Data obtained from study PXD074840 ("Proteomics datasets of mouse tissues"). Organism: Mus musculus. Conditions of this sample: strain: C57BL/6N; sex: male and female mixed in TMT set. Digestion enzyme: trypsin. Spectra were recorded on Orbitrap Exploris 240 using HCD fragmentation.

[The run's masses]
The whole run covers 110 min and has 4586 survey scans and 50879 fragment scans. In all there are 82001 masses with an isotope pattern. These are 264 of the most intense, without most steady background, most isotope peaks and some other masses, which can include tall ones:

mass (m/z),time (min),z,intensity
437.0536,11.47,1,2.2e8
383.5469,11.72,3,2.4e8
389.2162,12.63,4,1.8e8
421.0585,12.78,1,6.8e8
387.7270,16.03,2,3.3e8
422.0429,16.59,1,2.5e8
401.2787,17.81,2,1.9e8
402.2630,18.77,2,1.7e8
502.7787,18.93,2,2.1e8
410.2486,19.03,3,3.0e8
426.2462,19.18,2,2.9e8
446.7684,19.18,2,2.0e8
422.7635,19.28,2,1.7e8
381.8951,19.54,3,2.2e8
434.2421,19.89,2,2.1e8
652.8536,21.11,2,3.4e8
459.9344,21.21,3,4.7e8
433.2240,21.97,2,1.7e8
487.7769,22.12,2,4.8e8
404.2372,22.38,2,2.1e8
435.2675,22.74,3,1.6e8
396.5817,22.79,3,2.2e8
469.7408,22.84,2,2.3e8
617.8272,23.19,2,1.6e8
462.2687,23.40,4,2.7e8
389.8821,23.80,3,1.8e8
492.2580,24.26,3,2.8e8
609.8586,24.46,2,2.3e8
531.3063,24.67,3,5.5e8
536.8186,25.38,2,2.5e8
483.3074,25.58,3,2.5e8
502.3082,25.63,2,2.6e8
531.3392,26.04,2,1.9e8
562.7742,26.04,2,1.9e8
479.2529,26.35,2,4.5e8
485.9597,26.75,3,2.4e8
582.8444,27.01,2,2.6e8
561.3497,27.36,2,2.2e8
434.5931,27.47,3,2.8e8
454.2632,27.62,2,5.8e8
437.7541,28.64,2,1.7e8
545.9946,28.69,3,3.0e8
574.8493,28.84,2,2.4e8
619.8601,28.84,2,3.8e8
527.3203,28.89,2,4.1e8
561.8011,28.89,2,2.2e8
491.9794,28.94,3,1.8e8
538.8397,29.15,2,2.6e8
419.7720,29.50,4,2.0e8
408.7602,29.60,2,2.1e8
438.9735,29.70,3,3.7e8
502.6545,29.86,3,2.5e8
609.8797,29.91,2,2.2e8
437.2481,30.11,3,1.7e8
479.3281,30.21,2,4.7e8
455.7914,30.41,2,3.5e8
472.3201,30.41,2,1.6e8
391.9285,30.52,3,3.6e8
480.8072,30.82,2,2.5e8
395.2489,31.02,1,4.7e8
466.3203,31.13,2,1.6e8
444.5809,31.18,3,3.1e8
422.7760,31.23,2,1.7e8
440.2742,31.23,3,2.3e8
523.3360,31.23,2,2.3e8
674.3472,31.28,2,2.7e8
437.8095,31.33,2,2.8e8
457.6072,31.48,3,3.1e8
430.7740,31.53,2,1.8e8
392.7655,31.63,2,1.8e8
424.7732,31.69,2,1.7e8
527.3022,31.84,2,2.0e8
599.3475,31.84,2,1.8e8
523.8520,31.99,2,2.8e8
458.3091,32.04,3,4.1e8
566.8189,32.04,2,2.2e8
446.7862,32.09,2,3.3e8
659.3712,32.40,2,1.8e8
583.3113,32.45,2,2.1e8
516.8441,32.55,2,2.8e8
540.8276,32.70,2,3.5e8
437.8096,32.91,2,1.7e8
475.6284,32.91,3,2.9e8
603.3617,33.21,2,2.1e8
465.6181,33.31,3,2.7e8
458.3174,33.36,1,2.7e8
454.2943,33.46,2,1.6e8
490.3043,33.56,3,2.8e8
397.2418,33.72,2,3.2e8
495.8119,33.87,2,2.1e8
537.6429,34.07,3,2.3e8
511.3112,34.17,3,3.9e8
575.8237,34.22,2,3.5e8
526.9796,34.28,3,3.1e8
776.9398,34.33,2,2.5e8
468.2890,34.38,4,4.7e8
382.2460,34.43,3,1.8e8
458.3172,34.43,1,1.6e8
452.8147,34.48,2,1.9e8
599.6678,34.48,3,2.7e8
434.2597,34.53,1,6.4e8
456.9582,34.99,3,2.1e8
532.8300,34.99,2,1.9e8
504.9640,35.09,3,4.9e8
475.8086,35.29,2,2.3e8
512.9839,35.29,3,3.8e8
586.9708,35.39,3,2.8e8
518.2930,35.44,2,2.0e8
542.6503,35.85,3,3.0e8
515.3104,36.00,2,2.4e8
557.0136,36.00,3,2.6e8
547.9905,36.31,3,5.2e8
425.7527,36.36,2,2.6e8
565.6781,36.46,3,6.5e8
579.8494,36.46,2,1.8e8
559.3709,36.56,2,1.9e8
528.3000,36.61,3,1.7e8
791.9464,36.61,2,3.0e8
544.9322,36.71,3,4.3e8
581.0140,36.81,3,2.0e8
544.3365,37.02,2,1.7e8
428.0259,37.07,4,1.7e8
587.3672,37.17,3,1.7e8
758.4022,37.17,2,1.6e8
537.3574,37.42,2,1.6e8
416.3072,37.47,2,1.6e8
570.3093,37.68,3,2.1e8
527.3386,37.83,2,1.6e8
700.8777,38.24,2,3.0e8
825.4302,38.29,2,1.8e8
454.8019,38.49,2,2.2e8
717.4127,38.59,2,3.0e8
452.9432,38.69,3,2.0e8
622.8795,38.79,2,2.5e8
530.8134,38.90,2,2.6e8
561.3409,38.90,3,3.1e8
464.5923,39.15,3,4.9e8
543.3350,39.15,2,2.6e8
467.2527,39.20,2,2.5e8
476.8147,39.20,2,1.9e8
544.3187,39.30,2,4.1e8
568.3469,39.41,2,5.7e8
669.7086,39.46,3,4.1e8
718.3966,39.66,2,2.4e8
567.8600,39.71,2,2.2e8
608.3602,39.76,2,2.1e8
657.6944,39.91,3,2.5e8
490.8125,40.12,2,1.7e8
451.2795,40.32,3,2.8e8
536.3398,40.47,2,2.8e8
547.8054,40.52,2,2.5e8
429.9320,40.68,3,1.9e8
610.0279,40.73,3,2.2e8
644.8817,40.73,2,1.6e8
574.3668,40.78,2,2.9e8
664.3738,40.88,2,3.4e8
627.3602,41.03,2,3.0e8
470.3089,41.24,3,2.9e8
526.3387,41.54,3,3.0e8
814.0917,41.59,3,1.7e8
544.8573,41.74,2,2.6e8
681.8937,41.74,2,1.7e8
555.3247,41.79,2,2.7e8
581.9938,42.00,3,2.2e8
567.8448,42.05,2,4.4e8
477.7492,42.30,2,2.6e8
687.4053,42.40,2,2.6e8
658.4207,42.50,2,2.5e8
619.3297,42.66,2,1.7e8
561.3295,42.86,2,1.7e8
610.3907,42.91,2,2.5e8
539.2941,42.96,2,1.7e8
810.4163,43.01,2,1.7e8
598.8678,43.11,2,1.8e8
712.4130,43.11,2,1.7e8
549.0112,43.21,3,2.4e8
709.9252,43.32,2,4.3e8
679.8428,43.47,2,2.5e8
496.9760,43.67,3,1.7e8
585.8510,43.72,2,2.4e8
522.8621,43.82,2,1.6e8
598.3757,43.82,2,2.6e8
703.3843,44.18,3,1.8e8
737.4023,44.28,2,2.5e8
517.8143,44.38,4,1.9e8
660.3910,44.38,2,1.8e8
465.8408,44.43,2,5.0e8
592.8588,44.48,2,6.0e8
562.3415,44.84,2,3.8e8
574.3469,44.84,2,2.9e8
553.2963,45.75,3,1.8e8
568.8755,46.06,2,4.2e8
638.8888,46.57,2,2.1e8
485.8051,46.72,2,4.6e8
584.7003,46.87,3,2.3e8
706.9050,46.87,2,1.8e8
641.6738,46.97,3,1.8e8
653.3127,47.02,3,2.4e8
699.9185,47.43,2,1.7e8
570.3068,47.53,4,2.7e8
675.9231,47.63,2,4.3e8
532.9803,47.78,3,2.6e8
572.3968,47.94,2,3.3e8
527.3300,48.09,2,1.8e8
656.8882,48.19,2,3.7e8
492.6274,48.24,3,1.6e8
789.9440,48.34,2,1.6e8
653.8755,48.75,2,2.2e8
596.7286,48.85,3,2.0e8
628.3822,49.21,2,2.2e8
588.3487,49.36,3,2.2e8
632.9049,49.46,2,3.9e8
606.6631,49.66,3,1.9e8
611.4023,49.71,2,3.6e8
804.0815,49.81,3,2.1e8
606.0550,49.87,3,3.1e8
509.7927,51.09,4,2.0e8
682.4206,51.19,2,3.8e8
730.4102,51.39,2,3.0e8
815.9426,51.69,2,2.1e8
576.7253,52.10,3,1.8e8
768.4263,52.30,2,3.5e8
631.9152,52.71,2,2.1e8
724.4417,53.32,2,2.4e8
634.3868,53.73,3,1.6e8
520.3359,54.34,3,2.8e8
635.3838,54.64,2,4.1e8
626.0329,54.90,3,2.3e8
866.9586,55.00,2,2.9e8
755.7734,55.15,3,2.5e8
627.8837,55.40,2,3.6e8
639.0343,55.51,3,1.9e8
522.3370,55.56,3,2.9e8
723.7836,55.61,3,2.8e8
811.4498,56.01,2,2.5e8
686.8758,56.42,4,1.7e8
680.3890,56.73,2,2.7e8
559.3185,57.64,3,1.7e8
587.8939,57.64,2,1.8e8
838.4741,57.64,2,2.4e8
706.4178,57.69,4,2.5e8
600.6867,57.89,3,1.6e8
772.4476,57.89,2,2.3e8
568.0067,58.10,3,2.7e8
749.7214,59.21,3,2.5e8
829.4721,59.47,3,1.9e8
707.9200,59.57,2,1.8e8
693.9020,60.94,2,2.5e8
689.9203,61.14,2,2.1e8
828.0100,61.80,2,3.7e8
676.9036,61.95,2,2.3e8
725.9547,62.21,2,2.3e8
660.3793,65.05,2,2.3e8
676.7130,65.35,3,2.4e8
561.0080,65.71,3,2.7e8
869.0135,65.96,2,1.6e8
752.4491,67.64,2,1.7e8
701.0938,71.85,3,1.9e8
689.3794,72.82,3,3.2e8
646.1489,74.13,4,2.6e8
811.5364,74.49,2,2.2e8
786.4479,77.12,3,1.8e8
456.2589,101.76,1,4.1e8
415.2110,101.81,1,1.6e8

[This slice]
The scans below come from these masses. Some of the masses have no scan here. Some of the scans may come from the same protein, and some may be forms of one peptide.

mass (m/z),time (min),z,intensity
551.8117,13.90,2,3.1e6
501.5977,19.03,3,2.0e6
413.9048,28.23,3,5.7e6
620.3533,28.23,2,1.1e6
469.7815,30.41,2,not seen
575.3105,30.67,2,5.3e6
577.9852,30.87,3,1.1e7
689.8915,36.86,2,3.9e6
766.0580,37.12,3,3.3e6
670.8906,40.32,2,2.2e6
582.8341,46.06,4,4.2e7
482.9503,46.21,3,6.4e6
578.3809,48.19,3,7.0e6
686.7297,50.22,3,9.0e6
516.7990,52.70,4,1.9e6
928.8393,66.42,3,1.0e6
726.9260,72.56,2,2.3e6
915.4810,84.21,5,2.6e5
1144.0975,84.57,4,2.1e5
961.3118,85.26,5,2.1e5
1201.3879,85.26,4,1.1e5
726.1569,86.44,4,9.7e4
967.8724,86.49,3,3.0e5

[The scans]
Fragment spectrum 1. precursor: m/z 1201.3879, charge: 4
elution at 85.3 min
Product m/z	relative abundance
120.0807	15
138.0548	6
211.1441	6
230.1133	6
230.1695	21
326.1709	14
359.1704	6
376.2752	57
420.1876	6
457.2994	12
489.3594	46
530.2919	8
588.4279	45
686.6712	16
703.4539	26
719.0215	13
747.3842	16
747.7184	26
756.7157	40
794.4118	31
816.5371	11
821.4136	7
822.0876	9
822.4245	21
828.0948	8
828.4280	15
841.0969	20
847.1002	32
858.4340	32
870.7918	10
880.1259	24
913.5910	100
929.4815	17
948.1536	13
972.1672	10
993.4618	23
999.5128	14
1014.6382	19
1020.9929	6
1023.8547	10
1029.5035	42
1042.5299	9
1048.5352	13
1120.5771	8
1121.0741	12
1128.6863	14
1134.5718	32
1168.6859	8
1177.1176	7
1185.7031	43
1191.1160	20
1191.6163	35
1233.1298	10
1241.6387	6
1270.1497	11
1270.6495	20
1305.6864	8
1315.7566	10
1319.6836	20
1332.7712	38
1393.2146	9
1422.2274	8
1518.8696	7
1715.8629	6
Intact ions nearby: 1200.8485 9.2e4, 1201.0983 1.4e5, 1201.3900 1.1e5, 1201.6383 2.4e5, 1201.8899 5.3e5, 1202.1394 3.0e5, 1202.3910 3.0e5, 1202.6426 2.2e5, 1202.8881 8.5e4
First choice: [TMT6plex]-NWYQGDNHNK[TMT6plex]PMNPLITGVFGATAGAASVFGNTPLDVIK[TMT6plex]
ID confidence: firm
Peak annotations:
mz,ion
120.0807,F immonium
211.1441,internal PL
230.1133,internal GAT
230.1695,tag ion
326.1709,internal PLD
376.2752,y1
420.1876,internal FGNT
457.2994,y6²⁺
489.3594,y2
530.2919,b2
588.4279,y3
686.6712,b13³⁺
703.4539,y4
719.0215,b14³⁺
756.7157,b15³⁺
794.4118,b16³⁺
816.5371,y5
821.4136,b4
828.0948,b17³⁺
828.4280,b17³⁺ M+1
847.1002,b18³⁺
858.4340,b10²⁺
880.1259,b19³⁺
913.5910,y6
948.1536,b21³⁺
993.4618,b6
1014.6382,y7
1020.9929,b13-NH3²⁺
1029.5035,b13²⁺
1128.6863,y8
1134.5718,b15²⁺
1168.6859,y9-NH3
1185.7031,y9
1191.1160,b16²⁺
1191.6163,b16²⁺ M+1
1233.1298,b17-NH3²⁺
1241.6387,b17²⁺
1270.1497,b18²⁺
1270.6495,b18²⁺ M+1
1315.7566,y10-NH3
1319.6836,b19²⁺
1332.7712,y10
1393.2146,b20²⁺
1518.8696,y12
1715.8629,b10

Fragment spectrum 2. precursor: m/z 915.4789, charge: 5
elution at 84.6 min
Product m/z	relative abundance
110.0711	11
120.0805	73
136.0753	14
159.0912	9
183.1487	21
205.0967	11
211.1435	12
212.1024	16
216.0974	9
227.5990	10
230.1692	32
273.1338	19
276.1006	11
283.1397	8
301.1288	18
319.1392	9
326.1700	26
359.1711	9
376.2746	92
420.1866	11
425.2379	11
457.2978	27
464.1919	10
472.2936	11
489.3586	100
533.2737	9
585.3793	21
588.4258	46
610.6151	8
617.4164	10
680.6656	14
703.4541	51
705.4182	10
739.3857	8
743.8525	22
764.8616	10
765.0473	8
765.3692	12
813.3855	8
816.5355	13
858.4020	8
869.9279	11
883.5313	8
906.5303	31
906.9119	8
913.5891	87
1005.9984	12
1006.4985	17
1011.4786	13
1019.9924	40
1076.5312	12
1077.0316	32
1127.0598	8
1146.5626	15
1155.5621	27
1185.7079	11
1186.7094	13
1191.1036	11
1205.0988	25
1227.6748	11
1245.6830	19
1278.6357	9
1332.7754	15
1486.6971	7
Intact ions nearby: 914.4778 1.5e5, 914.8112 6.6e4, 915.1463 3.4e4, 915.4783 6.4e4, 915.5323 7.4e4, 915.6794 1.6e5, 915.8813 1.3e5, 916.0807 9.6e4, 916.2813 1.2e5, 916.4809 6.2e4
Compared with scan 1, this peptide measures about 229.16 Da lighter. Shared peaks include that scan's y2, y3, y4, y5, y6, y6²⁺, y9 and y10. Moved by the same mass, divided by the ion's charge: scan 1's b2 to 301.1288, b10 to 1486.6971, b10²⁺ to 743.8525, b15²⁺ to 1019.9924, b16²⁺ to 1076.5312.
First choice: NWYQGDNHNK[TMT6plex]PMNPLITGVFGATAGAASVFGNTPLDVIK[TMT6plex]
ID confidence: good
Peak annotations:
mz,ion
110.0711,H immonium
120.0805,F immonium
136.0753,Y immonium
159.0912,W immonium
183.1487,internal PL-CO
205.0967,internal FG
211.1435,internal PL
212.1024,internal NP
216.0974,internal NT
230.1692,tag ion
273.1338,a2
301.1288,b2
319.1392,internal FGN
326.1700,internal PLD
376.2746,y1
420.1866,internal FGNT
425.2379,internal PLDV
457.2978,y6²⁺
464.1919,b3
489.3586,y2
588.4258,y3
703.4541,y4
743.8525,b10²⁺
816.5355,y5
913.5891,y6
1011.4786,b15-NH3²⁺
1019.9924,b15²⁺
1076.5312,b16²⁺
1127.0598,b17²⁺
1146.5626,b18-H2O²⁺
1155.5621,b18²⁺
1185.7079,y9
1186.7094,y9 M+1
1205.0988,b19²⁺
1278.6357,b20²⁺
1332.7754,y10
1486.6971,b10

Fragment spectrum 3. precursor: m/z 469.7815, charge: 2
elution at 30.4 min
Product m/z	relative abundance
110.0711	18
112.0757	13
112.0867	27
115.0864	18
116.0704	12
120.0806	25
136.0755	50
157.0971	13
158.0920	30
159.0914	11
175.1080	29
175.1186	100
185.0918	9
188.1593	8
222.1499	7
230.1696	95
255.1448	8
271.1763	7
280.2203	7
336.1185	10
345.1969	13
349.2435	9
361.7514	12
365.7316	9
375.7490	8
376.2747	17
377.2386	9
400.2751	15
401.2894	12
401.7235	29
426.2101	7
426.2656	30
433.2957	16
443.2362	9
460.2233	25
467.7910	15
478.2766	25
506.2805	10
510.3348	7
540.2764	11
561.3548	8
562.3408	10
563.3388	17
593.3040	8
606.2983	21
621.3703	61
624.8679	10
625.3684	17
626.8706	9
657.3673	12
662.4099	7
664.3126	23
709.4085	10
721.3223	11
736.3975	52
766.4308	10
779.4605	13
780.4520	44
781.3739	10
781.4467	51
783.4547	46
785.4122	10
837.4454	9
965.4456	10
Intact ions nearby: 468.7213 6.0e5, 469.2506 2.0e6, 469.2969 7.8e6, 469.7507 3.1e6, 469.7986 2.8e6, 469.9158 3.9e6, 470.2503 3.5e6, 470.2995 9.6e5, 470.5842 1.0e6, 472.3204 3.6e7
First choice: no peptide assigned

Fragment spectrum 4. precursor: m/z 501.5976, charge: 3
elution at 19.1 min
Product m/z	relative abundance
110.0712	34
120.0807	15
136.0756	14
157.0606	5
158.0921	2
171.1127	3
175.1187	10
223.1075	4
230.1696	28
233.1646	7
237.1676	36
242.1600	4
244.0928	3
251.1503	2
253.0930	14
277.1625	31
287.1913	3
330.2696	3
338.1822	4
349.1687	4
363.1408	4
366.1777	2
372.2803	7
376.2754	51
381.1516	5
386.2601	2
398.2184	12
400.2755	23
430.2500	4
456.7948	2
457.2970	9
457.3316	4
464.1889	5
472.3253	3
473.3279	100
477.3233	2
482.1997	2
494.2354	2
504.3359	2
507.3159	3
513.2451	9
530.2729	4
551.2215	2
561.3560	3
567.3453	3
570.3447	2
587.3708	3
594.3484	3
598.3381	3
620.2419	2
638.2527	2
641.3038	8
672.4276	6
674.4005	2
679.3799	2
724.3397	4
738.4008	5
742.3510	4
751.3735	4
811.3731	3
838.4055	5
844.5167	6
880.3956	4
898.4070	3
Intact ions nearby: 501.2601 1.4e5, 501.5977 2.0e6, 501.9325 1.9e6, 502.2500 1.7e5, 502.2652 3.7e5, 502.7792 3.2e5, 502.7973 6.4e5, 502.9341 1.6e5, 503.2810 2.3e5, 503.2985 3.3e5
First choice: FIHDQTSSNPK[TMT6plex]
ID confidence: firm
Peak annotations:
mz,ion
110.0712,H immonium
120.0807,F immonium
230.1696,tag ion
233.1646,a2
237.1676,y2²⁺
244.0928,internal DQ
251.1503,internal IH
253.0930,internal HD
366.1777,internal IHD
376.2754,y1
381.1516,internal HDQ
398.2184,b3
473.3279,y2
482.1997,internal HDQT
494.2354,internal IHDQ
513.2451,b4
570.3447,y3-NH3
587.3708,y3
641.3038,b5
674.4005,y4
724.3397,b6-H2O
742.3510,b6
811.3731,b7-H2O
898.4070,b8-H2O

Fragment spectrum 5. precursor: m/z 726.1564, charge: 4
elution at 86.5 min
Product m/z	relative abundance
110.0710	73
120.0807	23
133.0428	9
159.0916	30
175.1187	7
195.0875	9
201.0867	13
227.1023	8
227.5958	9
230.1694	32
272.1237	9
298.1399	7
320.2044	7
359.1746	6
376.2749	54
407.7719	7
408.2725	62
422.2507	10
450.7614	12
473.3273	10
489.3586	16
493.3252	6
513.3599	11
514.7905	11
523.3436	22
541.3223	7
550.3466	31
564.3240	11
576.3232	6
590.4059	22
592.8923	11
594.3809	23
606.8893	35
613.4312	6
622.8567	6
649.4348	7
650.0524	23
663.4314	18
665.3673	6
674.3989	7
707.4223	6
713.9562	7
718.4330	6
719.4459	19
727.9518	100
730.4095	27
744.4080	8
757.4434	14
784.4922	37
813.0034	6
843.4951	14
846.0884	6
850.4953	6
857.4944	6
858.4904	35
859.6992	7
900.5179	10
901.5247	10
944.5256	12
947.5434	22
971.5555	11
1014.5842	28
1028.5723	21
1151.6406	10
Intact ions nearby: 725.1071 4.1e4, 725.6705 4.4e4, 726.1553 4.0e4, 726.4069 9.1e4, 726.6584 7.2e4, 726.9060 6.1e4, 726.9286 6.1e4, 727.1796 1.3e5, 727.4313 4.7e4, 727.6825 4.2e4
First choice: [TMT6plex]-GLLC[Carbamidomethyl]GLGAGVAEAVVVVC[Carbamidomethyl]PMETIK[TMT6plex]
ID confidence: firm
Peak annotations:
mz,ion
133.0428,C(cam) immonium
230.1694,tag ion
272.1237,internal AEA
359.1746,internal VVC[Carbamidomethyl]
376.2749,y1
489.3586,y2
513.3599,b3
590.4059,y3
719.4459,y4
730.4095,b5
843.4951,b6
850.4953,y5
900.5179,b7
901.5247,b7 M+1
947.5434,y6
971.5555,b8
1028.5723,b9

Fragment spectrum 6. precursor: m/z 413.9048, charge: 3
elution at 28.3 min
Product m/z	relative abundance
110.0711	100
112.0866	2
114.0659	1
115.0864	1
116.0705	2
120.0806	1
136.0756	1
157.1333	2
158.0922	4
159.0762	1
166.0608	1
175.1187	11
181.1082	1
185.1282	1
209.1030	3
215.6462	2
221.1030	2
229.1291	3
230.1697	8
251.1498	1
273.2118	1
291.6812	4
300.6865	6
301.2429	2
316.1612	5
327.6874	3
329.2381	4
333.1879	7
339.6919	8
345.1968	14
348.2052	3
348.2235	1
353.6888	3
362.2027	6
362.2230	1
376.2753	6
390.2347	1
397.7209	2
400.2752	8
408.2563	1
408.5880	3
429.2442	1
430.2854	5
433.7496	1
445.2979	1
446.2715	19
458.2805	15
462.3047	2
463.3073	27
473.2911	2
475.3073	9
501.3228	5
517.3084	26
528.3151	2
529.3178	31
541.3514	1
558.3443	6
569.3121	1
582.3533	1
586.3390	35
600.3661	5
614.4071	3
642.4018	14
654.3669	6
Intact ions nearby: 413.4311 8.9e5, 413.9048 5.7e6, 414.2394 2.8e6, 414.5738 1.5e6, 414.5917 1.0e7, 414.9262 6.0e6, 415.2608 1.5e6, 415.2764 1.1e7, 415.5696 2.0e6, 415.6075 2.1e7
First choice: [TMT6plex]-DIQHAISAR
ID confidence: firm
Peak annotations:
mz,ion
110.0711,H immonium
112.0866,R-NH3 immonium
157.1333,internal AI-CO
158.0922,y1-NH3
159.0762,internal SA
175.1187,y1
181.1082,internal HA-CO
185.1282,internal AI
209.1030,internal HA
229.1291,y2-NH3
230.1697,tag ion
316.1612,y3-NH3
327.6874,y6²⁺
333.1879,y3
345.1968,b1
353.6888,b4-NH3²⁺
362.2027,b4²⁺
397.7209,b5²⁺
429.2442,y4-NH3
430.2854,a2
446.2715,y4
458.2805,b2
517.3084,y5
558.3443,a3
569.3121,b3-NH3
586.3390,b3
654.3669,y6

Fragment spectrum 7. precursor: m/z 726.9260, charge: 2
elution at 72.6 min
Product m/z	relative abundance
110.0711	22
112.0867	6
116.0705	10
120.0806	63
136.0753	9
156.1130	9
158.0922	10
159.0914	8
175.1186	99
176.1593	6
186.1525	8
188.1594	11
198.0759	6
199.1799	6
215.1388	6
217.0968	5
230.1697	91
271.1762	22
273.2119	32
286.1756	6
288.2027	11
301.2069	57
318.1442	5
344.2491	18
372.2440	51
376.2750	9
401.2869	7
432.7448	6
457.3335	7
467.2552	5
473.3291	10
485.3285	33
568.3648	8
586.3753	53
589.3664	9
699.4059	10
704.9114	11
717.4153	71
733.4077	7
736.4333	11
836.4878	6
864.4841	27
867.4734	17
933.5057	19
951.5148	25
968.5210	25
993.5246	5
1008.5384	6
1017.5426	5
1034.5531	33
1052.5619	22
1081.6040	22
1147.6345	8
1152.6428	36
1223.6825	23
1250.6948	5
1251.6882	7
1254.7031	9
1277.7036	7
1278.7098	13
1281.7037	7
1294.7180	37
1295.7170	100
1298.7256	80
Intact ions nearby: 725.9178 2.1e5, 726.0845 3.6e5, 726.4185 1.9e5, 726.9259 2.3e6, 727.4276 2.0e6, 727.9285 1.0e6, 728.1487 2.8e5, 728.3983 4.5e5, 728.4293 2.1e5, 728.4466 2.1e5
First choice: [TMT6plex]-AALTMFSTIIR
ID confidence: firm
Peak annotations:
mz,ion
112.0867,R-NH3 immonium
120.0806,F immonium
158.0922,y1-NH3
175.1186,y1
215.1388,internal LT
230.1697,tag ion
271.1762,y2-NH3
273.2119,a1
286.1756,internal ALT
288.2027,y2
301.2069,b1
344.2491,a2
372.2440,b2
401.2869,y3
457.3335,a3
485.3285,b3
568.3648,b4-H2O
586.3753,b4
589.3664,y5
699.4059,b5-H2O
717.4153,b5
736.4333,y6
836.4878,a6
864.4841,b6
867.4734,y7
933.5057,b7-H2O
951.5148,b7
968.5210,y8
1034.5531,b8-H2O
1052.5619,b8
1081.6040,y9
1147.6345,b9-H2O
1152.6428,y10

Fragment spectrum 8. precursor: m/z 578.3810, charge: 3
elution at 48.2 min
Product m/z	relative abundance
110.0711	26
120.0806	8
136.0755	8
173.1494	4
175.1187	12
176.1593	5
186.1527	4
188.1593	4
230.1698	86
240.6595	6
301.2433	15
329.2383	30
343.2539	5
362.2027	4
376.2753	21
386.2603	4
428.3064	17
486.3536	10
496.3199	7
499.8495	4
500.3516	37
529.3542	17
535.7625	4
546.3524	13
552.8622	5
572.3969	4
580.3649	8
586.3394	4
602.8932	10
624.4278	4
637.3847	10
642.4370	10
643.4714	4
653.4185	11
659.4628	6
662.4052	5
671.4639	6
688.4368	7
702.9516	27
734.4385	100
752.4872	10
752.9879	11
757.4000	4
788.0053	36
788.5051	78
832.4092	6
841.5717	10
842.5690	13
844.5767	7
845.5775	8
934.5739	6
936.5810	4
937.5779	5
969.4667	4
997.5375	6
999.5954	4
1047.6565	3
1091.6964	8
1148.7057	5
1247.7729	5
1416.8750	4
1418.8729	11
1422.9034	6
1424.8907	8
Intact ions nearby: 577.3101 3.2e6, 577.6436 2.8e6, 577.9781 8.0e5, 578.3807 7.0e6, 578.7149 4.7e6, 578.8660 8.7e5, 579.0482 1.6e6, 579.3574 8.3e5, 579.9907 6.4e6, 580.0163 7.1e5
First choice: [TMT6plex]-VVTIK[TMT6plex]PGGFK[TMT6plex]
ID confidence: firm
Peak annotations:
mz,ion
120.0806,F immonium
230.1698,tag ion
301.2433,a1
329.2383,b1
376.2753,y1
428.3064,b2
500.3516,b5²⁺
529.3542,b3
546.3524,y6²⁺
572.3969,internal TIK[TMT6plex]
580.3649,y3
602.8932,y7²⁺
624.4278,b4-H2O
637.3847,y4
642.4370,b4
653.4185,y8²⁺
671.4639,internal VTIK[TMT6plex]
702.9516,y9²⁺
734.4385,y5
1091.6964,y6

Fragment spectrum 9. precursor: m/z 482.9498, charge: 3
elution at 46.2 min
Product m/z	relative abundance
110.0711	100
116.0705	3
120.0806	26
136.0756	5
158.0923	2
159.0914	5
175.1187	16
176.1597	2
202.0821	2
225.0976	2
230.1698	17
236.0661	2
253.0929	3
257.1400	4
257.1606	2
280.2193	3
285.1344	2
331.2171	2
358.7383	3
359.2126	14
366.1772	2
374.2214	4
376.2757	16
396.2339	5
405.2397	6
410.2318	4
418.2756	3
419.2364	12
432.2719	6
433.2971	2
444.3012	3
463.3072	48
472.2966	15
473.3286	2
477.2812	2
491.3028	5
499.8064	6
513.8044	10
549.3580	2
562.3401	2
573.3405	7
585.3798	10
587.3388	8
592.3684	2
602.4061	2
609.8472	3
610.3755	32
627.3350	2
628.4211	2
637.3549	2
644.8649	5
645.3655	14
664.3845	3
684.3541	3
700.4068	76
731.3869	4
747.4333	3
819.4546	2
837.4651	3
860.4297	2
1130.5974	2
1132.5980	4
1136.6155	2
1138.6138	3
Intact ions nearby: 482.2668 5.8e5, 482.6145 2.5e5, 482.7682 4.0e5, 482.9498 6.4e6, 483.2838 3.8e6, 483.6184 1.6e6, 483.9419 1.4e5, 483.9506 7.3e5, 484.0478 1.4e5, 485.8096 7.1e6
First choice: [TMT6plex]-EILDHFSK[TMT6plex]
ID confidence: firm
Peak annotations:
mz,ion
110.0711,H immonium
120.0806,F immonium
225.0976,internal DH-CO
230.1698,tag ion
253.0929,internal DH
257.1400,internal HF-CO
285.1344,internal HF
331.2171,a1
359.2126,b1
366.1772,internal LDH
374.2214,y4²⁺
376.2757,y1
410.2318,b5-H2O²⁺
419.2364,b5²⁺
444.3012,a2
463.3072,y2
472.2966,b2
585.3798,b3
592.3684,y3-H2O
610.3755,y3
700.4068,b4
747.4333,y4
819.4546,b5-H2O
837.4651,b5

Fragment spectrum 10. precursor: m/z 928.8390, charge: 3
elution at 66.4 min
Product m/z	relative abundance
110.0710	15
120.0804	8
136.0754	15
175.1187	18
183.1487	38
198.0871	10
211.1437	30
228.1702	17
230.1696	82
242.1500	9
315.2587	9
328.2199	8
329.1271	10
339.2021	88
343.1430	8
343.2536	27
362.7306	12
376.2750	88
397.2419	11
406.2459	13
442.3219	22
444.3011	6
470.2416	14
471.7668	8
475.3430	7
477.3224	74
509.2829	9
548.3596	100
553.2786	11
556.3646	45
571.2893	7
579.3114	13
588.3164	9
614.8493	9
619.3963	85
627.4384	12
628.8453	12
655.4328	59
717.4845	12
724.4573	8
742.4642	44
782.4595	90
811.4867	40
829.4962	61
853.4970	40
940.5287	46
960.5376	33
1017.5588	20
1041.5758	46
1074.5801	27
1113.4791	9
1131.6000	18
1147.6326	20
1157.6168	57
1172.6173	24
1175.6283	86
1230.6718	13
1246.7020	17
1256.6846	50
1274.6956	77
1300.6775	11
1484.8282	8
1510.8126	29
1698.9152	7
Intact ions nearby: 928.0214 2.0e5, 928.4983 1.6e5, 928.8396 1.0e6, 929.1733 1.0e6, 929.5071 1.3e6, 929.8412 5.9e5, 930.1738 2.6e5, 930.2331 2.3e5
First choice: [TMT6plex]-LVNVSSMGGTVPLQMTSAYAATK[TMT6plex]
ID confidence: firm
Peak annotations:
mz,ion
136.0754,Y immonium
183.1487,internal PL-CO
211.1437,internal PL
230.1696,tag ion
242.1500,internal LQ
315.2587,a1
339.2021,internal PLQ
343.2536,b1
376.2750,y1
442.3219,b2
470.2416,internal PLQM
477.3224,y2
548.3596,y3
556.3646,b3
571.2893,internal PLQMT
619.3963,y4
627.4384,a4
655.4328,b4
724.4573,b5-H2O
742.4642,b5
782.4595,y5
811.4867,b6-H2O
829.4962,b6
853.4970,y6
940.5287,y7
960.5376,b7
1017.5588,b8
1041.5758,y8
1074.5801,b9
1147.6326,a10
1157.6168,b10-H2O
1172.6173,y9
1175.6283,b10
1246.7020,a11
1256.6846,b11-H2O
1274.6956,b11
1300.6775,y10
1484.8282,b13
1510.8126,y12

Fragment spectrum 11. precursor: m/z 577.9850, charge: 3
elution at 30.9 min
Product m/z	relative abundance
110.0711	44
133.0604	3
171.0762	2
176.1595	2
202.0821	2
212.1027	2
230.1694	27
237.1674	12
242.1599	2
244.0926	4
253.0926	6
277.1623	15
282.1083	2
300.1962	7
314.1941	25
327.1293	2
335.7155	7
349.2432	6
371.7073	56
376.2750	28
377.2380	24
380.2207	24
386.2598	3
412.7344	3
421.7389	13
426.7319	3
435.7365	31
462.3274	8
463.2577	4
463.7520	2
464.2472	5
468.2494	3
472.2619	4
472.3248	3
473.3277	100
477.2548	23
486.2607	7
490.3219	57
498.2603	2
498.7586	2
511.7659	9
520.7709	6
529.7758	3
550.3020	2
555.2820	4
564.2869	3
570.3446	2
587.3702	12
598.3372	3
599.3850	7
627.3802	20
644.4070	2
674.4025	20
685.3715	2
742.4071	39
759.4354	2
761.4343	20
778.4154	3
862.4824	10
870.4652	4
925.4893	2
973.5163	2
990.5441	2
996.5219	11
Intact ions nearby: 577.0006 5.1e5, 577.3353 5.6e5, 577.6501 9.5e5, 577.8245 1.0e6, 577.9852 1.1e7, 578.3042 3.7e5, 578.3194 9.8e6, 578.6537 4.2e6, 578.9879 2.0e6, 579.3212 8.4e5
Relative to scan 4, the neutral mass is about 229.16 Da heavier. Recurring here: scan 4's y1, y2, y2²⁺, y3 and y4. Moved by the same mass: that scan's b3 to 627.3802, b4 to 742.4071, b5 to 870.4652.
First choice: [TMT6plex]-FIHDQTSSNPK[TMT6plex]
ID confidence: firm
Peak annotations:
mz,ion
110.0711,H immonium
202.0821,internal SN
212.1027,internal NP
230.1694,tag ion
237.1674,y2²⁺
244.0926,internal DQ
253.0926,internal HD
314.1941,b3²⁺
349.2432,a1
371.7073,b4²⁺
376.2750,y1
377.2380,b1
426.7319,b5-H2O²⁺
435.7365,b5²⁺
462.3274,a2
473.3277,y2
477.2548,b6-H2O²⁺
486.2607,b6²⁺
490.3219,b2
520.7709,b7-H2O²⁺
529.7758,b7²⁺
564.2869,b8-H2O²⁺
570.3446,y3-NH3
587.3702,y3
599.3850,a3
627.3802,b3
674.4025,y4
742.4071,b4
761.4343,y5
862.4824,y6
870.4652,b5
973.5163,y7-NH3
990.5441,y7

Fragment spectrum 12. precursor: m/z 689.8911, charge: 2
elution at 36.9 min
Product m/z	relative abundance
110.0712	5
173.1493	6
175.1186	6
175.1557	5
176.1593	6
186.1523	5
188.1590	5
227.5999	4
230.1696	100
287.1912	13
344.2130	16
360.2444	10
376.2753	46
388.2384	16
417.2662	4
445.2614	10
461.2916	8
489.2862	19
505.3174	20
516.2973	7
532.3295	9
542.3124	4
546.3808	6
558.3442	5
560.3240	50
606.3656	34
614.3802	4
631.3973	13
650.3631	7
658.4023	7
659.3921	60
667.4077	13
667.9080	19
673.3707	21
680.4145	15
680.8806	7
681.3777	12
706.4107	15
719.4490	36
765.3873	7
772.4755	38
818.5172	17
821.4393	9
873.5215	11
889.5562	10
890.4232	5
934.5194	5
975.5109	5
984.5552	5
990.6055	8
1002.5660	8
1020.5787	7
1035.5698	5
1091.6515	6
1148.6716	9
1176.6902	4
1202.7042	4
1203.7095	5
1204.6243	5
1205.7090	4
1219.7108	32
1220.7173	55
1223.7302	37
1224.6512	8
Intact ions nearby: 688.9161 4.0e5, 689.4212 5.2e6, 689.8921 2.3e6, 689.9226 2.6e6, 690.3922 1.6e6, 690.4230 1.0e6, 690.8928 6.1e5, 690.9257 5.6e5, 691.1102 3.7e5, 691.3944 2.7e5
First choice: [TMT6plex]-NTLDC[Carbamidomethyl]GLK[TMT6plex]
ID confidence: firm
Peak annotations:
mz,ion
230.1696,tag ion
344.2130,b1
376.2753,y1
417.2662,a2
445.2614,b2
546.3808,y3
558.3442,b3
673.3707,b4
680.8806,precursor-H2O²⁺
681.3777,precursor-NH3²⁺
706.4107,y4
821.4393,y5
890.4232,b6
934.5194,y6
1035.5698,y7

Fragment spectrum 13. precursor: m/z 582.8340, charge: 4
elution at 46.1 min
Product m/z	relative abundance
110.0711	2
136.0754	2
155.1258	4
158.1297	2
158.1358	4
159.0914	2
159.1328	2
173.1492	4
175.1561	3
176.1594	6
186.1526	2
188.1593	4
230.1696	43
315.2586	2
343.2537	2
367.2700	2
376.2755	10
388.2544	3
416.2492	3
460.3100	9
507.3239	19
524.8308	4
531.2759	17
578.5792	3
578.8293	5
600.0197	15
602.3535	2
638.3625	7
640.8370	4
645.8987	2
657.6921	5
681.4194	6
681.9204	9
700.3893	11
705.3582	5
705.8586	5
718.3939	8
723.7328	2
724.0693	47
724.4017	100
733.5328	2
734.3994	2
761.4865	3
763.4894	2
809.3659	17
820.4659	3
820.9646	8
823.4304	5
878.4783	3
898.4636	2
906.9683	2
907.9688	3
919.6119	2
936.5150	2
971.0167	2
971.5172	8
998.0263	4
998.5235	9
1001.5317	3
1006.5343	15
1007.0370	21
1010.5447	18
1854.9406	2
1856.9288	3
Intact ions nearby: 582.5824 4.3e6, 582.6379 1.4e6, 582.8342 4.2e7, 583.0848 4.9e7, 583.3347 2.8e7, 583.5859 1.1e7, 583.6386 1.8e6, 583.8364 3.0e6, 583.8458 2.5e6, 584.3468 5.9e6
First choice: [TMT6plex]-WDYDK[TMT6plex]NEWK[TMT6plex]K[TMT6plex]
ID confidence: firm
Peak annotations:
mz,ion
136.0754,Y immonium
159.0914,W immonium
230.1696,tag ion
367.2700,y2²⁺
376.2755,y1
388.2544,a1
416.2492,b1
460.3100,y3²⁺
507.3239,y6³⁺
524.8308,y4²⁺
531.2759,b2
578.5792,precursor-NH3⁴⁺
578.8293,precursor-NH3⁴⁺ M+1
600.0197,y8³⁺
638.3625,y9³⁺
640.8370,b6²⁺
705.3582,b7²⁺
705.8586,b7²⁺ M+1
733.5328,y2
809.3659,b4
919.6119,y3

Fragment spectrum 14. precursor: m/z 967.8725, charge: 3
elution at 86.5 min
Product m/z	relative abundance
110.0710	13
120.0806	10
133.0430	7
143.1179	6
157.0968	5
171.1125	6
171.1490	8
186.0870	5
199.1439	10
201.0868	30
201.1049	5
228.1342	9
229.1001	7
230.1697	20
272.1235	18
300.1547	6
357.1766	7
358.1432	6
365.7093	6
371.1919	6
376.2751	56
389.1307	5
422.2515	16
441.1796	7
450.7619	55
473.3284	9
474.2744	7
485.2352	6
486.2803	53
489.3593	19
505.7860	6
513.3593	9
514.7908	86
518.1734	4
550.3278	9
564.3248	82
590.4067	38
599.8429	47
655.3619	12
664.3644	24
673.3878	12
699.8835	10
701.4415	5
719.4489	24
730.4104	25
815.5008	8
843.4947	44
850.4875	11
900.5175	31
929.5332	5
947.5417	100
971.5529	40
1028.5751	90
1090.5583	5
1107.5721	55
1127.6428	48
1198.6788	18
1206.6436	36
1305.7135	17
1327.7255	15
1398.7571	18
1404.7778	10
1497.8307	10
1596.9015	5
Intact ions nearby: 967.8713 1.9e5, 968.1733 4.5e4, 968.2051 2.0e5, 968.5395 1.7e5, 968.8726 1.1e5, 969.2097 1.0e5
Same neutral mass as scan 5, in a different charge state and at about the same time. Recurring here: that scan's b8, b9, y1, y2, y3, y4, y5 and y6.
First choice: [TMT6plex]-GLLC[Carbamidomethyl]GLGAGVAEAVVVVC[Carbamidomethyl]PMETIK[TMT6plex]
ID confidence: firm
Peak annotations:
mz,ion
133.0430,C(cam) immonium
143.1179,internal GL-CO
157.0968,internal GV
171.1125,internal GL
171.1490,internal VV-CO
186.0870,internal GAG
199.1439,internal VV
201.0868,internal AE
201.1049,internal PM-CO
228.1342,internal GLG
229.1001,internal PM
230.1697,tag ion
272.1235,internal AEA
300.1547,internal VAE
357.1766,internal GVAE
358.1432,internal PME
371.1919,internal VAEA
376.2751,y1
389.1307,internal C[Carbamidomethyl]PM
474.2744,y6²⁺
489.3593,y2
513.3593,b3
518.1734,internal C[Carbamidomethyl]PME
590.4067,y3
673.3878,b4
701.4415,y4-H2O
719.4489,y4
730.4104,b5
815.5008,a6
843.4947,b6
850.4875,y5
900.5175,b7
929.5332,y6-H2O
947.5417,y6
971.5529,b8
1028.5751,b9
1107.5721,y7
1127.6428,b10
1198.6788,b11
1206.6436,y8
1305.7135,y9
1327.7255,b12
1398.7571,b13
1404.7778,y10
1497.8307,b14
1596.9015,b15

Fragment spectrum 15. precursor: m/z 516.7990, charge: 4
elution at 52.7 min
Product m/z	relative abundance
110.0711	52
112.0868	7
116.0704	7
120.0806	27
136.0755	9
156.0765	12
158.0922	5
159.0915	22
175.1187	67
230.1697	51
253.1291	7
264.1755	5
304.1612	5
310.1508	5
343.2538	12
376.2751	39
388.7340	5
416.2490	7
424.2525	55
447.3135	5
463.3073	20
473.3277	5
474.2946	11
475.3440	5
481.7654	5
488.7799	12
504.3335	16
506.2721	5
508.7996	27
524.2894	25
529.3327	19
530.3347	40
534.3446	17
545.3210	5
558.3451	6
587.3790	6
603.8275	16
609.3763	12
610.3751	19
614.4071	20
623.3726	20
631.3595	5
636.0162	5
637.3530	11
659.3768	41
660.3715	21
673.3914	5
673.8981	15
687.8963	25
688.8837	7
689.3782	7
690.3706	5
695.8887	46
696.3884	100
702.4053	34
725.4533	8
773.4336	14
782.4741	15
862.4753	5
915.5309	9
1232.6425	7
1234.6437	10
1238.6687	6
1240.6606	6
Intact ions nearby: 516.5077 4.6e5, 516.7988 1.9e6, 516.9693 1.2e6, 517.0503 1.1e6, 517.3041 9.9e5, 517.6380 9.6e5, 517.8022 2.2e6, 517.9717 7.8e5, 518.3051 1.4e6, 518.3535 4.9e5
Against scan 9, this peptide measures about 617.34 Da heavier. Recurring here: that scan's y1, y2 and y3.
First choice: [TMT6plex]-MEK[TMT6plex]EILDHFSK[TMT6plex]
ID confidence: firm
Peak annotations:
mz,ion
110.0711,H immonium
120.0806,F immonium
230.1697,tag ion
376.2751,y1
463.3073,y2
488.7799,b4²⁺
545.3210,b5²⁺
610.3751,y3
659.3768,b7²⁺

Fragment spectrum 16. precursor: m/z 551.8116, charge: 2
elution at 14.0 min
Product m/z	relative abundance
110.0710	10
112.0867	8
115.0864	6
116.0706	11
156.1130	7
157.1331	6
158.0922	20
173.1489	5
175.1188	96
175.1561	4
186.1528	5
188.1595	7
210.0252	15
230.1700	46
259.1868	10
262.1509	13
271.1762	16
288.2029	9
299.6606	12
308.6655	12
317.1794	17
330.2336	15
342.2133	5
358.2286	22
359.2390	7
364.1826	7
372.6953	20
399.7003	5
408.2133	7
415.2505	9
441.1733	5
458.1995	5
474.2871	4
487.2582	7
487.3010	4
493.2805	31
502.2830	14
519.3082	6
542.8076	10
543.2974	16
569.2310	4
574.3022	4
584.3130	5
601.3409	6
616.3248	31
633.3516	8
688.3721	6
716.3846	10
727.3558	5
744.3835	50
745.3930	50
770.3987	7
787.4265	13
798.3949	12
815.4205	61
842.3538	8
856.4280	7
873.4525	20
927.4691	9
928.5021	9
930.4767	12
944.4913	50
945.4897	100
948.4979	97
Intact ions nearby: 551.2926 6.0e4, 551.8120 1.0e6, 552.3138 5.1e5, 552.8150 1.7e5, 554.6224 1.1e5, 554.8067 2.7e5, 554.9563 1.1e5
First choice: [TMT6plex]-QGSNQAIR
ID confidence: firm
Peak annotations:
mz,ion
112.0867,R-NH3 immonium
158.0922,y1-NH3
175.1188,y1
230.1700,tag ion
271.1762,y2-NH3
288.2029,y2
330.2336,a1
342.2133,y3-NH3
358.2286,b1
359.2390,y3
415.2505,b2
474.2871,a3
487.3010,y4
502.2830,b3
542.8076,precursor-H2O²⁺
543.2974,precursor-NH3²⁺
584.3130,y5-NH3
601.3409,y5
616.3248,b4
688.3721,y6
716.3846,a5
727.3558,b5-NH3
744.3835,b5
745.3930,y7
787.4265,a6
798.3949,b6-NH3
815.4205,b6
928.5021,b7

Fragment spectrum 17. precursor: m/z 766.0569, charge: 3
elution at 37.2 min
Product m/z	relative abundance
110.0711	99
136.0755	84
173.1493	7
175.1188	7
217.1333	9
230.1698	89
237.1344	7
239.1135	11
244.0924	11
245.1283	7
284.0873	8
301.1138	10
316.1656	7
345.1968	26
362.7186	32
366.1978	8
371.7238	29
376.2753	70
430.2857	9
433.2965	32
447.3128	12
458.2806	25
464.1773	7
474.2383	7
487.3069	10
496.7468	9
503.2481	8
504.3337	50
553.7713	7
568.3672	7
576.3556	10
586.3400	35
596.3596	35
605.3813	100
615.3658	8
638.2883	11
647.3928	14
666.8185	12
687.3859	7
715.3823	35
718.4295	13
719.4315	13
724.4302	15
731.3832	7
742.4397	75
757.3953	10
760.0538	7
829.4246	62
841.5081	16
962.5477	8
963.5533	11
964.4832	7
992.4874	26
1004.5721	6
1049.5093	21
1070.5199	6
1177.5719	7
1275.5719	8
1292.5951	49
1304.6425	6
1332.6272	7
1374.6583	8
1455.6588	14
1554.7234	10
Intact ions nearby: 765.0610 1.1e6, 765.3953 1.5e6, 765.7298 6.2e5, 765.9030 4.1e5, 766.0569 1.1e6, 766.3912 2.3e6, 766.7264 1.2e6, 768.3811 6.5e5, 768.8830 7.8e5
First choice: [TMT6plex]-DIQENYGQDYVHTQK[TMT6plex]
ID confidence: firm
Peak annotations:
mz,ion
110.0711,H immonium
136.0755,Y immonium
230.1698,tag ion
237.1344,internal VH
239.1135,internal HT
244.0924,internal EN
301.1138,internal GQD
345.1968,b1
362.7186,y4-H2O²⁺
371.7238,y4²⁺
376.2753,y1
430.2857,a2
458.2806,b2
464.1773,internal ENYG
487.3069,y2-NH3
504.3337,y2
586.3400,b3
605.3813,y3
687.3859,a4
715.3823,b4
724.4302,y4-H2O
742.4397,y4
760.0538,precursor-H2O³⁺
829.4246,b5
841.5081,y5
992.4874,b6
1004.5721,y6
1049.5093,b7
1177.5719,b8
1275.5719,b9-NH3
1292.5951,b9
1455.6588,b10
1554.7234,b11

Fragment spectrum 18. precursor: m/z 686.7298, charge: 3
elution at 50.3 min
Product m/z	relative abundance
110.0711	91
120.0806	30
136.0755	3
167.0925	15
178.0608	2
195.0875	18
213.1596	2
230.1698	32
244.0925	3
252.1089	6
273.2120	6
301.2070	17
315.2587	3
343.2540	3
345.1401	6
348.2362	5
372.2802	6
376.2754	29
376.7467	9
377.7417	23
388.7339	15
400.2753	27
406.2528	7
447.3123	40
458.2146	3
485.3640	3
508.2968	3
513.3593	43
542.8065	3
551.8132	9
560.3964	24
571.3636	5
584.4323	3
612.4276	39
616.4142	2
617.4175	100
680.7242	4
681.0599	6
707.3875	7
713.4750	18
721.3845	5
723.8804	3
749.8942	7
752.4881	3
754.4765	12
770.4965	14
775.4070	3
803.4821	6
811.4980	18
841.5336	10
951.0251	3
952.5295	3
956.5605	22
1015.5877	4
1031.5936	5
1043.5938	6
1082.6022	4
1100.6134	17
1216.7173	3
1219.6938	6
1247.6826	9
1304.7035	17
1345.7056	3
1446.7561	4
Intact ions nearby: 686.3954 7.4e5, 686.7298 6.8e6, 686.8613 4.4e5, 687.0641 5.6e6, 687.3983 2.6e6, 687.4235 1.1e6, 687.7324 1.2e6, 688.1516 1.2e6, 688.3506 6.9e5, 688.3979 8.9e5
First choice: [TMT6plex]-AVLVTGADSGFGHGLAK[TMT6plex]
ID confidence: firm
Peak annotations:
mz,ion
110.0711,H immonium
120.0806,F immonium
167.0925,internal GH-CO
195.0875,internal GH
213.1596,internal VL
230.1698,tag ion
244.0925,internal GAD
252.1089,internal GHG
273.2120,a1
301.2070,b1
345.1401,internal TGAD
372.2802,a2
376.2754,y1
377.7417,y5²⁺
400.2753,b2
406.2528,y6²⁺
447.3123,y2
485.3640,a3
508.2968,y8²⁺
513.3593,b3
542.8065,y9-H2O²⁺
551.8132,y9²⁺
560.3964,y3
584.4323,a4
612.4276,b4
617.4175,y4
680.7242,precursor-H2O³⁺
681.0599,precursor-NH3³⁺
713.4750,b5
721.3845,b13²⁺
723.8804,y13²⁺
749.8942,b14²⁺
752.4881,b6-H2O
754.4765,y5
770.4965,b6
811.4980,y6
841.5336,b7
956.5605,b8
1015.5877,y8
1043.5938,b9
1082.6022,b10-H2O
1100.6134,b10
1219.6938,a11
1247.6826,b11
1304.7035,b12
1345.7056,y12
1446.7561,y13

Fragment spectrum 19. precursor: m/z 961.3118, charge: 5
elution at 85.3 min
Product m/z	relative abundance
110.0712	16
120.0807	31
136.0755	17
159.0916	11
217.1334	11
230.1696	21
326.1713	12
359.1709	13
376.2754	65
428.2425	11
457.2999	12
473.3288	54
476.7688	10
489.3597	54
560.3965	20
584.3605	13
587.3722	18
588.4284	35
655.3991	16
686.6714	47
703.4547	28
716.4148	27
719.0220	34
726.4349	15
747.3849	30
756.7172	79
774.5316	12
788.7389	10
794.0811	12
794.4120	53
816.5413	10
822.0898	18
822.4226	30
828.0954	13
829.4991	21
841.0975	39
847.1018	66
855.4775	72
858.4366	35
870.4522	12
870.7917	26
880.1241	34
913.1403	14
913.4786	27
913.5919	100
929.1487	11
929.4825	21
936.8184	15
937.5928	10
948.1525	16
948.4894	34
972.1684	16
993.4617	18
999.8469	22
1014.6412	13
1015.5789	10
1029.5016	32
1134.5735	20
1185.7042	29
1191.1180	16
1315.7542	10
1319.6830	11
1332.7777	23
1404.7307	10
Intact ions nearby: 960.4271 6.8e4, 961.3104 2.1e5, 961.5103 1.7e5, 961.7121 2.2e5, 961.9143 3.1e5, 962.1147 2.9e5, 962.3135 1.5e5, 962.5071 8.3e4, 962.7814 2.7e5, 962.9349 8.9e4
Same neutral mass as scan 1, at another charge and at about the same time. Recurring here: that scan's y3, y4, y5, y6, y6²⁺, y7, y9 and y10.
First choice: [TMT6plex]-NWYQGDNHNK[TMT6plex]PMNPLITGVFGATAGAASVFGNTPLDVIK[TMT6plex]
ID confidence: firm
Peak annotations:
mz,ion
110.0712,H immonium
120.0807,F immonium
136.0755,Y immonium
159.0916,W immonium
230.1696,tag ion
326.1713,internal PLD
376.2754,y1
457.2999,y6²⁺
489.3597,y2
588.4284,y3
686.6714,b13³⁺
703.4547,y4
719.0220,b14³⁺
756.7172,b15³⁺
794.4120,b16³⁺
816.5413,y5
828.0954,b17³⁺
847.1018,b18³⁺
858.4366,b10²⁺
880.1241,b19³⁺
913.5919,y6
929.1487,b20³⁺
929.4825,b20³⁺ M+1
948.1525,b21³⁺
948.4894,b21³⁺ M+1
993.4617,b6
1014.6412,y7
1029.5016,b13²⁺
1134.5735,b15²⁺
1185.7042,y9
1191.1180,b16²⁺
1315.7542,y10-NH3
1319.6830,b19²⁺
1332.7777,y10

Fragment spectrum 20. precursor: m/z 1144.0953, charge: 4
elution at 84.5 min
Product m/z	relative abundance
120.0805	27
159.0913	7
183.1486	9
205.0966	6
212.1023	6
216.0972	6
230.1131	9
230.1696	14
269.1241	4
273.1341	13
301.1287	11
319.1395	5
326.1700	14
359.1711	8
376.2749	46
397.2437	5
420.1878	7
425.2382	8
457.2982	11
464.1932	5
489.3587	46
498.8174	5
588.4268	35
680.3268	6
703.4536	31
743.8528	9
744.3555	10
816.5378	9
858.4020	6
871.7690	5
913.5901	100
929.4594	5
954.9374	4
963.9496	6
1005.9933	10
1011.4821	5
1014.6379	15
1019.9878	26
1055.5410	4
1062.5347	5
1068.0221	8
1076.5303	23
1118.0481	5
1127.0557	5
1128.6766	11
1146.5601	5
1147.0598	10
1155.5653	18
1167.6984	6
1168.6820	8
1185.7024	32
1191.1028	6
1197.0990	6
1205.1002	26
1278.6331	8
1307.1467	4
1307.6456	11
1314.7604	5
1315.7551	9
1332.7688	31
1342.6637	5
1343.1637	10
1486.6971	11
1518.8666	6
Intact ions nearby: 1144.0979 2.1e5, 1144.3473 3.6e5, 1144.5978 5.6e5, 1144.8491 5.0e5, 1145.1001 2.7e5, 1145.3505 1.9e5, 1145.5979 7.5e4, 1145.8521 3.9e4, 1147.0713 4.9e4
The same neutral mass as scan 2, in a different charge state and at about the same time. Shared peaks include that scan's y2, y3, y4, y5, y6, y6²⁺, y9 and y10.
First choice: NWYQGDNHNK[TMT6plex]PMNPLITGVFGATAGAASVFGNTPLDVIK[TMT6plex]
ID confidence: firm
Peak annotations:
mz,ion
120.0805,F immonium
159.0913,W immonium
205.0966,internal FG
212.1023,internal NP
216.0972,internal NT
230.1131,internal GAT
230.1696,tag ion
273.1341,a2
301.1287,b2
319.1395,internal FGN
326.1700,internal PLD
376.2749,y1
420.1878,internal FGNT
425.2382,internal PLDV
457.2982,y6²⁺
464.1932,b3
489.3587,y2
498.8174,y7-H2O²⁺
588.4268,y3
680.3268,b15³⁺
703.4536,y4
743.8528,b10²⁺
744.3555,b10²⁺ M+1
816.5378,y5
871.7690,b21³⁺
913.5901,y6
954.9374,b14-NH3²⁺
1011.4821,b15-NH3²⁺
1014.6379,y7
1019.9878,b15²⁺
1068.0221,b16-NH3²⁺
1076.5303,b16²⁺
1118.0481,b17-H2O²⁺
1127.0557,b17²⁺
1128.6766,y8
1146.5601,b18-H2O²⁺
1147.0598,b18-NH3²⁺
1155.5653,b18²⁺
1167.6984,y9-H2O
1168.6820,y9-NH3
1185.7024,y9
1205.1002,b19²⁺
1278.6331,b20²⁺
1307.1467,b21²⁺
1307.6456,b21²⁺ M+1
1314.7604,y10-H2O
1332.7688,y10
1342.6637,b22²⁺
1343.1637,b22²⁺ M+1
1486.6971,b10
1518.8666,y12

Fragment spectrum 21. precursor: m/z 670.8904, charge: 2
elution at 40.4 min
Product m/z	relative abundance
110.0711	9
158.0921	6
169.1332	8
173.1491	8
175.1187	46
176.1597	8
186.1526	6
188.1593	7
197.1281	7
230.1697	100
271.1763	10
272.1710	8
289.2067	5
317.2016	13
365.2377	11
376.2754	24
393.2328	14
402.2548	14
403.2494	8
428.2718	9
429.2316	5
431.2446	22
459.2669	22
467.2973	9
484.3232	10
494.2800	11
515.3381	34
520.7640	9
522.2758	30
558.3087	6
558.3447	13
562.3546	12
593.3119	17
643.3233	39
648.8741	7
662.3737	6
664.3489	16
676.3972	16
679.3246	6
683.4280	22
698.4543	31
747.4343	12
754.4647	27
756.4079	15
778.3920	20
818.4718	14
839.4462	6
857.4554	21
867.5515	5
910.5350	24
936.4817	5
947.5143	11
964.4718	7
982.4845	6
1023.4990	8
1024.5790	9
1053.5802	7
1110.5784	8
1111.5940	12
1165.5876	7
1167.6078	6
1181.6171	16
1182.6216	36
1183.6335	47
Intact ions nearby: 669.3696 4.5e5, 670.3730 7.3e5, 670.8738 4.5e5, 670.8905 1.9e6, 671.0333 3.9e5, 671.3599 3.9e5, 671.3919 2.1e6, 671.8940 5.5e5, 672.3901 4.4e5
First choice: [TMT6plex]-SNPDITPVLR
ID confidence: firm
Peak annotations:
mz,ion
158.0921,y1-NH3
175.1187,y1
230.1697,tag ion
271.1763,y2-NH3
289.2067,a1
317.2016,b1
403.2494,a2
431.2446,b2
467.2973,y4-NH3
484.3232,y4
643.3233,b4
662.3737,precursor-NH3²⁺
698.4543,y6
756.4079,b5
839.4462,b6-H2O
857.4554,b6
910.5350,y8
1024.5790,y9
1053.5802,b8
Probably co-isolated: [TMT6plex]-YEAANWK[TMT6plex]/2 at m/z 670.37, with y1 376.2754, b2 522.2758, y2 562.3546, b3 593.3119, b4 664.3489, y3 676.3972, y4 747.4343, b5 778.3920, y5 818.4718, y6 947.5143, b6 964.4718

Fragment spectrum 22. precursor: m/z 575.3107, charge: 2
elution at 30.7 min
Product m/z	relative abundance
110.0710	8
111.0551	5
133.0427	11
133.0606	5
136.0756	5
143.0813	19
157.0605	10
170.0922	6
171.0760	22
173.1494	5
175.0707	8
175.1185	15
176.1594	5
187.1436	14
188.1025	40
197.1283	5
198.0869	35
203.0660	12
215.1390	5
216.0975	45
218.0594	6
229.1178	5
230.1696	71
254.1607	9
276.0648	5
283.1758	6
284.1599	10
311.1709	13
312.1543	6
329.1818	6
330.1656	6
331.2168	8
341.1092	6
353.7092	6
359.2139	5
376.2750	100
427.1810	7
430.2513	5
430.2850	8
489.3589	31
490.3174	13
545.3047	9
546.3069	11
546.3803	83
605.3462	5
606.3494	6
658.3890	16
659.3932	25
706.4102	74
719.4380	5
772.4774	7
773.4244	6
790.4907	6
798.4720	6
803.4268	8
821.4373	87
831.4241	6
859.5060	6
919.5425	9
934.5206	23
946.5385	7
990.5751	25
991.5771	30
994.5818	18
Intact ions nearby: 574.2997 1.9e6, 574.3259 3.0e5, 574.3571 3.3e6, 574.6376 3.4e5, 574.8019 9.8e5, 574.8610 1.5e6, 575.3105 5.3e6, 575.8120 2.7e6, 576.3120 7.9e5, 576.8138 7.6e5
Compared with scan 12, the neutral mass is about 229.16 Da lighter. Recurring here: scan 12's y1, y3, y4, y5 and y6. Shifted by that mass: that scan's b2 to 216.0975, b3 to 329.1818.
First choice: NTLDC[Carbamidomethyl]GLK[TMT6plex]
ID confidence: firm
Peak annotations:
mz,ion
133.0427,C(cam) immonium
187.1436,internal TL-CO
188.1025,a2
197.1283,internal TL-H2O
198.0869,b2-H2O
215.1390,internal TL
216.0975,b2
218.0594,internal C[Carbamidomethyl]G
229.1178,internal LD
230.1696,tag ion
276.0648,internal DC[Carbamidomethyl]
311.1709,b3-H2O
312.1543,b3-NH3
329.1818,b3
330.1656,internal TLD
353.7092,y4²⁺
376.2750,y1
427.1810,b4-NH3
489.3589,y2
546.3803,y3
706.4102,y4
803.4268,y5-H2O
821.4373,y5
934.5206,y6

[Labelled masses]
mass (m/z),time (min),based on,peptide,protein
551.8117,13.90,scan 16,[TMT6plex]-QGSNQAIR,Slc25a1
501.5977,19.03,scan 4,FIHDQTSSNPK[TMT6plex],Slc25a1
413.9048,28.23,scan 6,[TMT6plex]-DIQHAISAR,Hsd17b2
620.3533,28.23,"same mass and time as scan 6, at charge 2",[TMT6plex]-DIQHAISAR,Hsd17b2
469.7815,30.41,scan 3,unknown,-
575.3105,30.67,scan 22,NTLDC[Carbamidomethyl]GLK[TMT6plex],Slc25a1
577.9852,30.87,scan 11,[TMT6plex]-FIHDQTSSNPK[TMT6plex],Slc25a1
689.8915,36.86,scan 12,[TMT6plex]-NTLDC[Carbamidomethyl]GLK[TMT6plex],Slc25a1
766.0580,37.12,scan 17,[TMT6plex]-DIQENYGQDYVHTQK[TMT6plex],Hsd17b2
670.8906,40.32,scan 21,[TMT6plex]-SNPDITPVLR,Hsd17b2
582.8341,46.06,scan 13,[TMT6plex]-WDYDK[TMT6plex]NEWK[TMT6plex]K[TMT6plex],Cox4i1
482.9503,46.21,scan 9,[TMT6plex]-EILDHFSK[TMT6plex],Hsd17b2
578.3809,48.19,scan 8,[TMT6plex]-VVTIK[TMT6plex]PGGFK[TMT6plex],Hsd17b2
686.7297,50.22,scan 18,[TMT6plex]-AVLVTGADSGFGHGLAK[TMT6plex],Hsd17b2
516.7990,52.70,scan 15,[TMT6plex]-MEK[TMT6plex]EILDHFSK[TMT6plex],Hsd17b2
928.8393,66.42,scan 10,[TMT6plex]-LVNVSSMGGTVPLQMTSAYAATK[TMT6plex],Hsd17b2
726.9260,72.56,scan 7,[TMT6plex]-AALTMFSTIIR,Hsd17b2
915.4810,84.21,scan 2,NWYQGDNHNK[TMT6plex]PMNPLITGVFGATAGAASVFGNTPLDVIK[TMT6plex],Slc25a1
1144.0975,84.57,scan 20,NWYQGDNHNK[TMT6plex]PMNPLITGVFGATAGAASVFGNTPLDVIK[TMT6plex],Slc25a1
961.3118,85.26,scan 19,[TMT6plex]-NWYQGDNHNK[TMT6plex]PMNPLITGVFGATAGAASVFGNTPLDVIK[TMT6plex],Slc25a1
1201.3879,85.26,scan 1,[TMT6plex]-NWYQGDNHNK[TMT6plex]PMNPLITGVFGATAGAASVFGNTPLDVIK[TMT6plex],Slc25a1
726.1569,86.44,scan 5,[TMT6plex]-GLLC[Carbamidomethyl]GLGAGVAEAVVVVC[Carbamidomethyl]PMETIK[TMT6plex],Slc25a1
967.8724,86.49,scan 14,[TMT6plex]-GLLC[Carbamidomethyl]GLGAGVAEAVVVVC[Carbamidomethyl]PMETIK[TMT6plex],Slc25a1

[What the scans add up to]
- Scans 1, 2, 4, 5, 11, 12, 14, 16, 19, 20 and 22: 5 peptides of Tricarboxylate transport protein, mitochondrial (Slc25a1, Q8JZU2). These scans cover residues 124-147, 150-160, 191-198, 207-245 and 258-265 of its 311 residues.
- Scans 6, 7, 8, 9, 10, 15, 17, 18 and 21: 9 peptides of Estradiol 17-beta-dehydrogenase 2 (Hsd17b2, P51658). These scans cover residues 85-101, 215-248, 258-267, 280-305 and 315-333 of its 381 residues.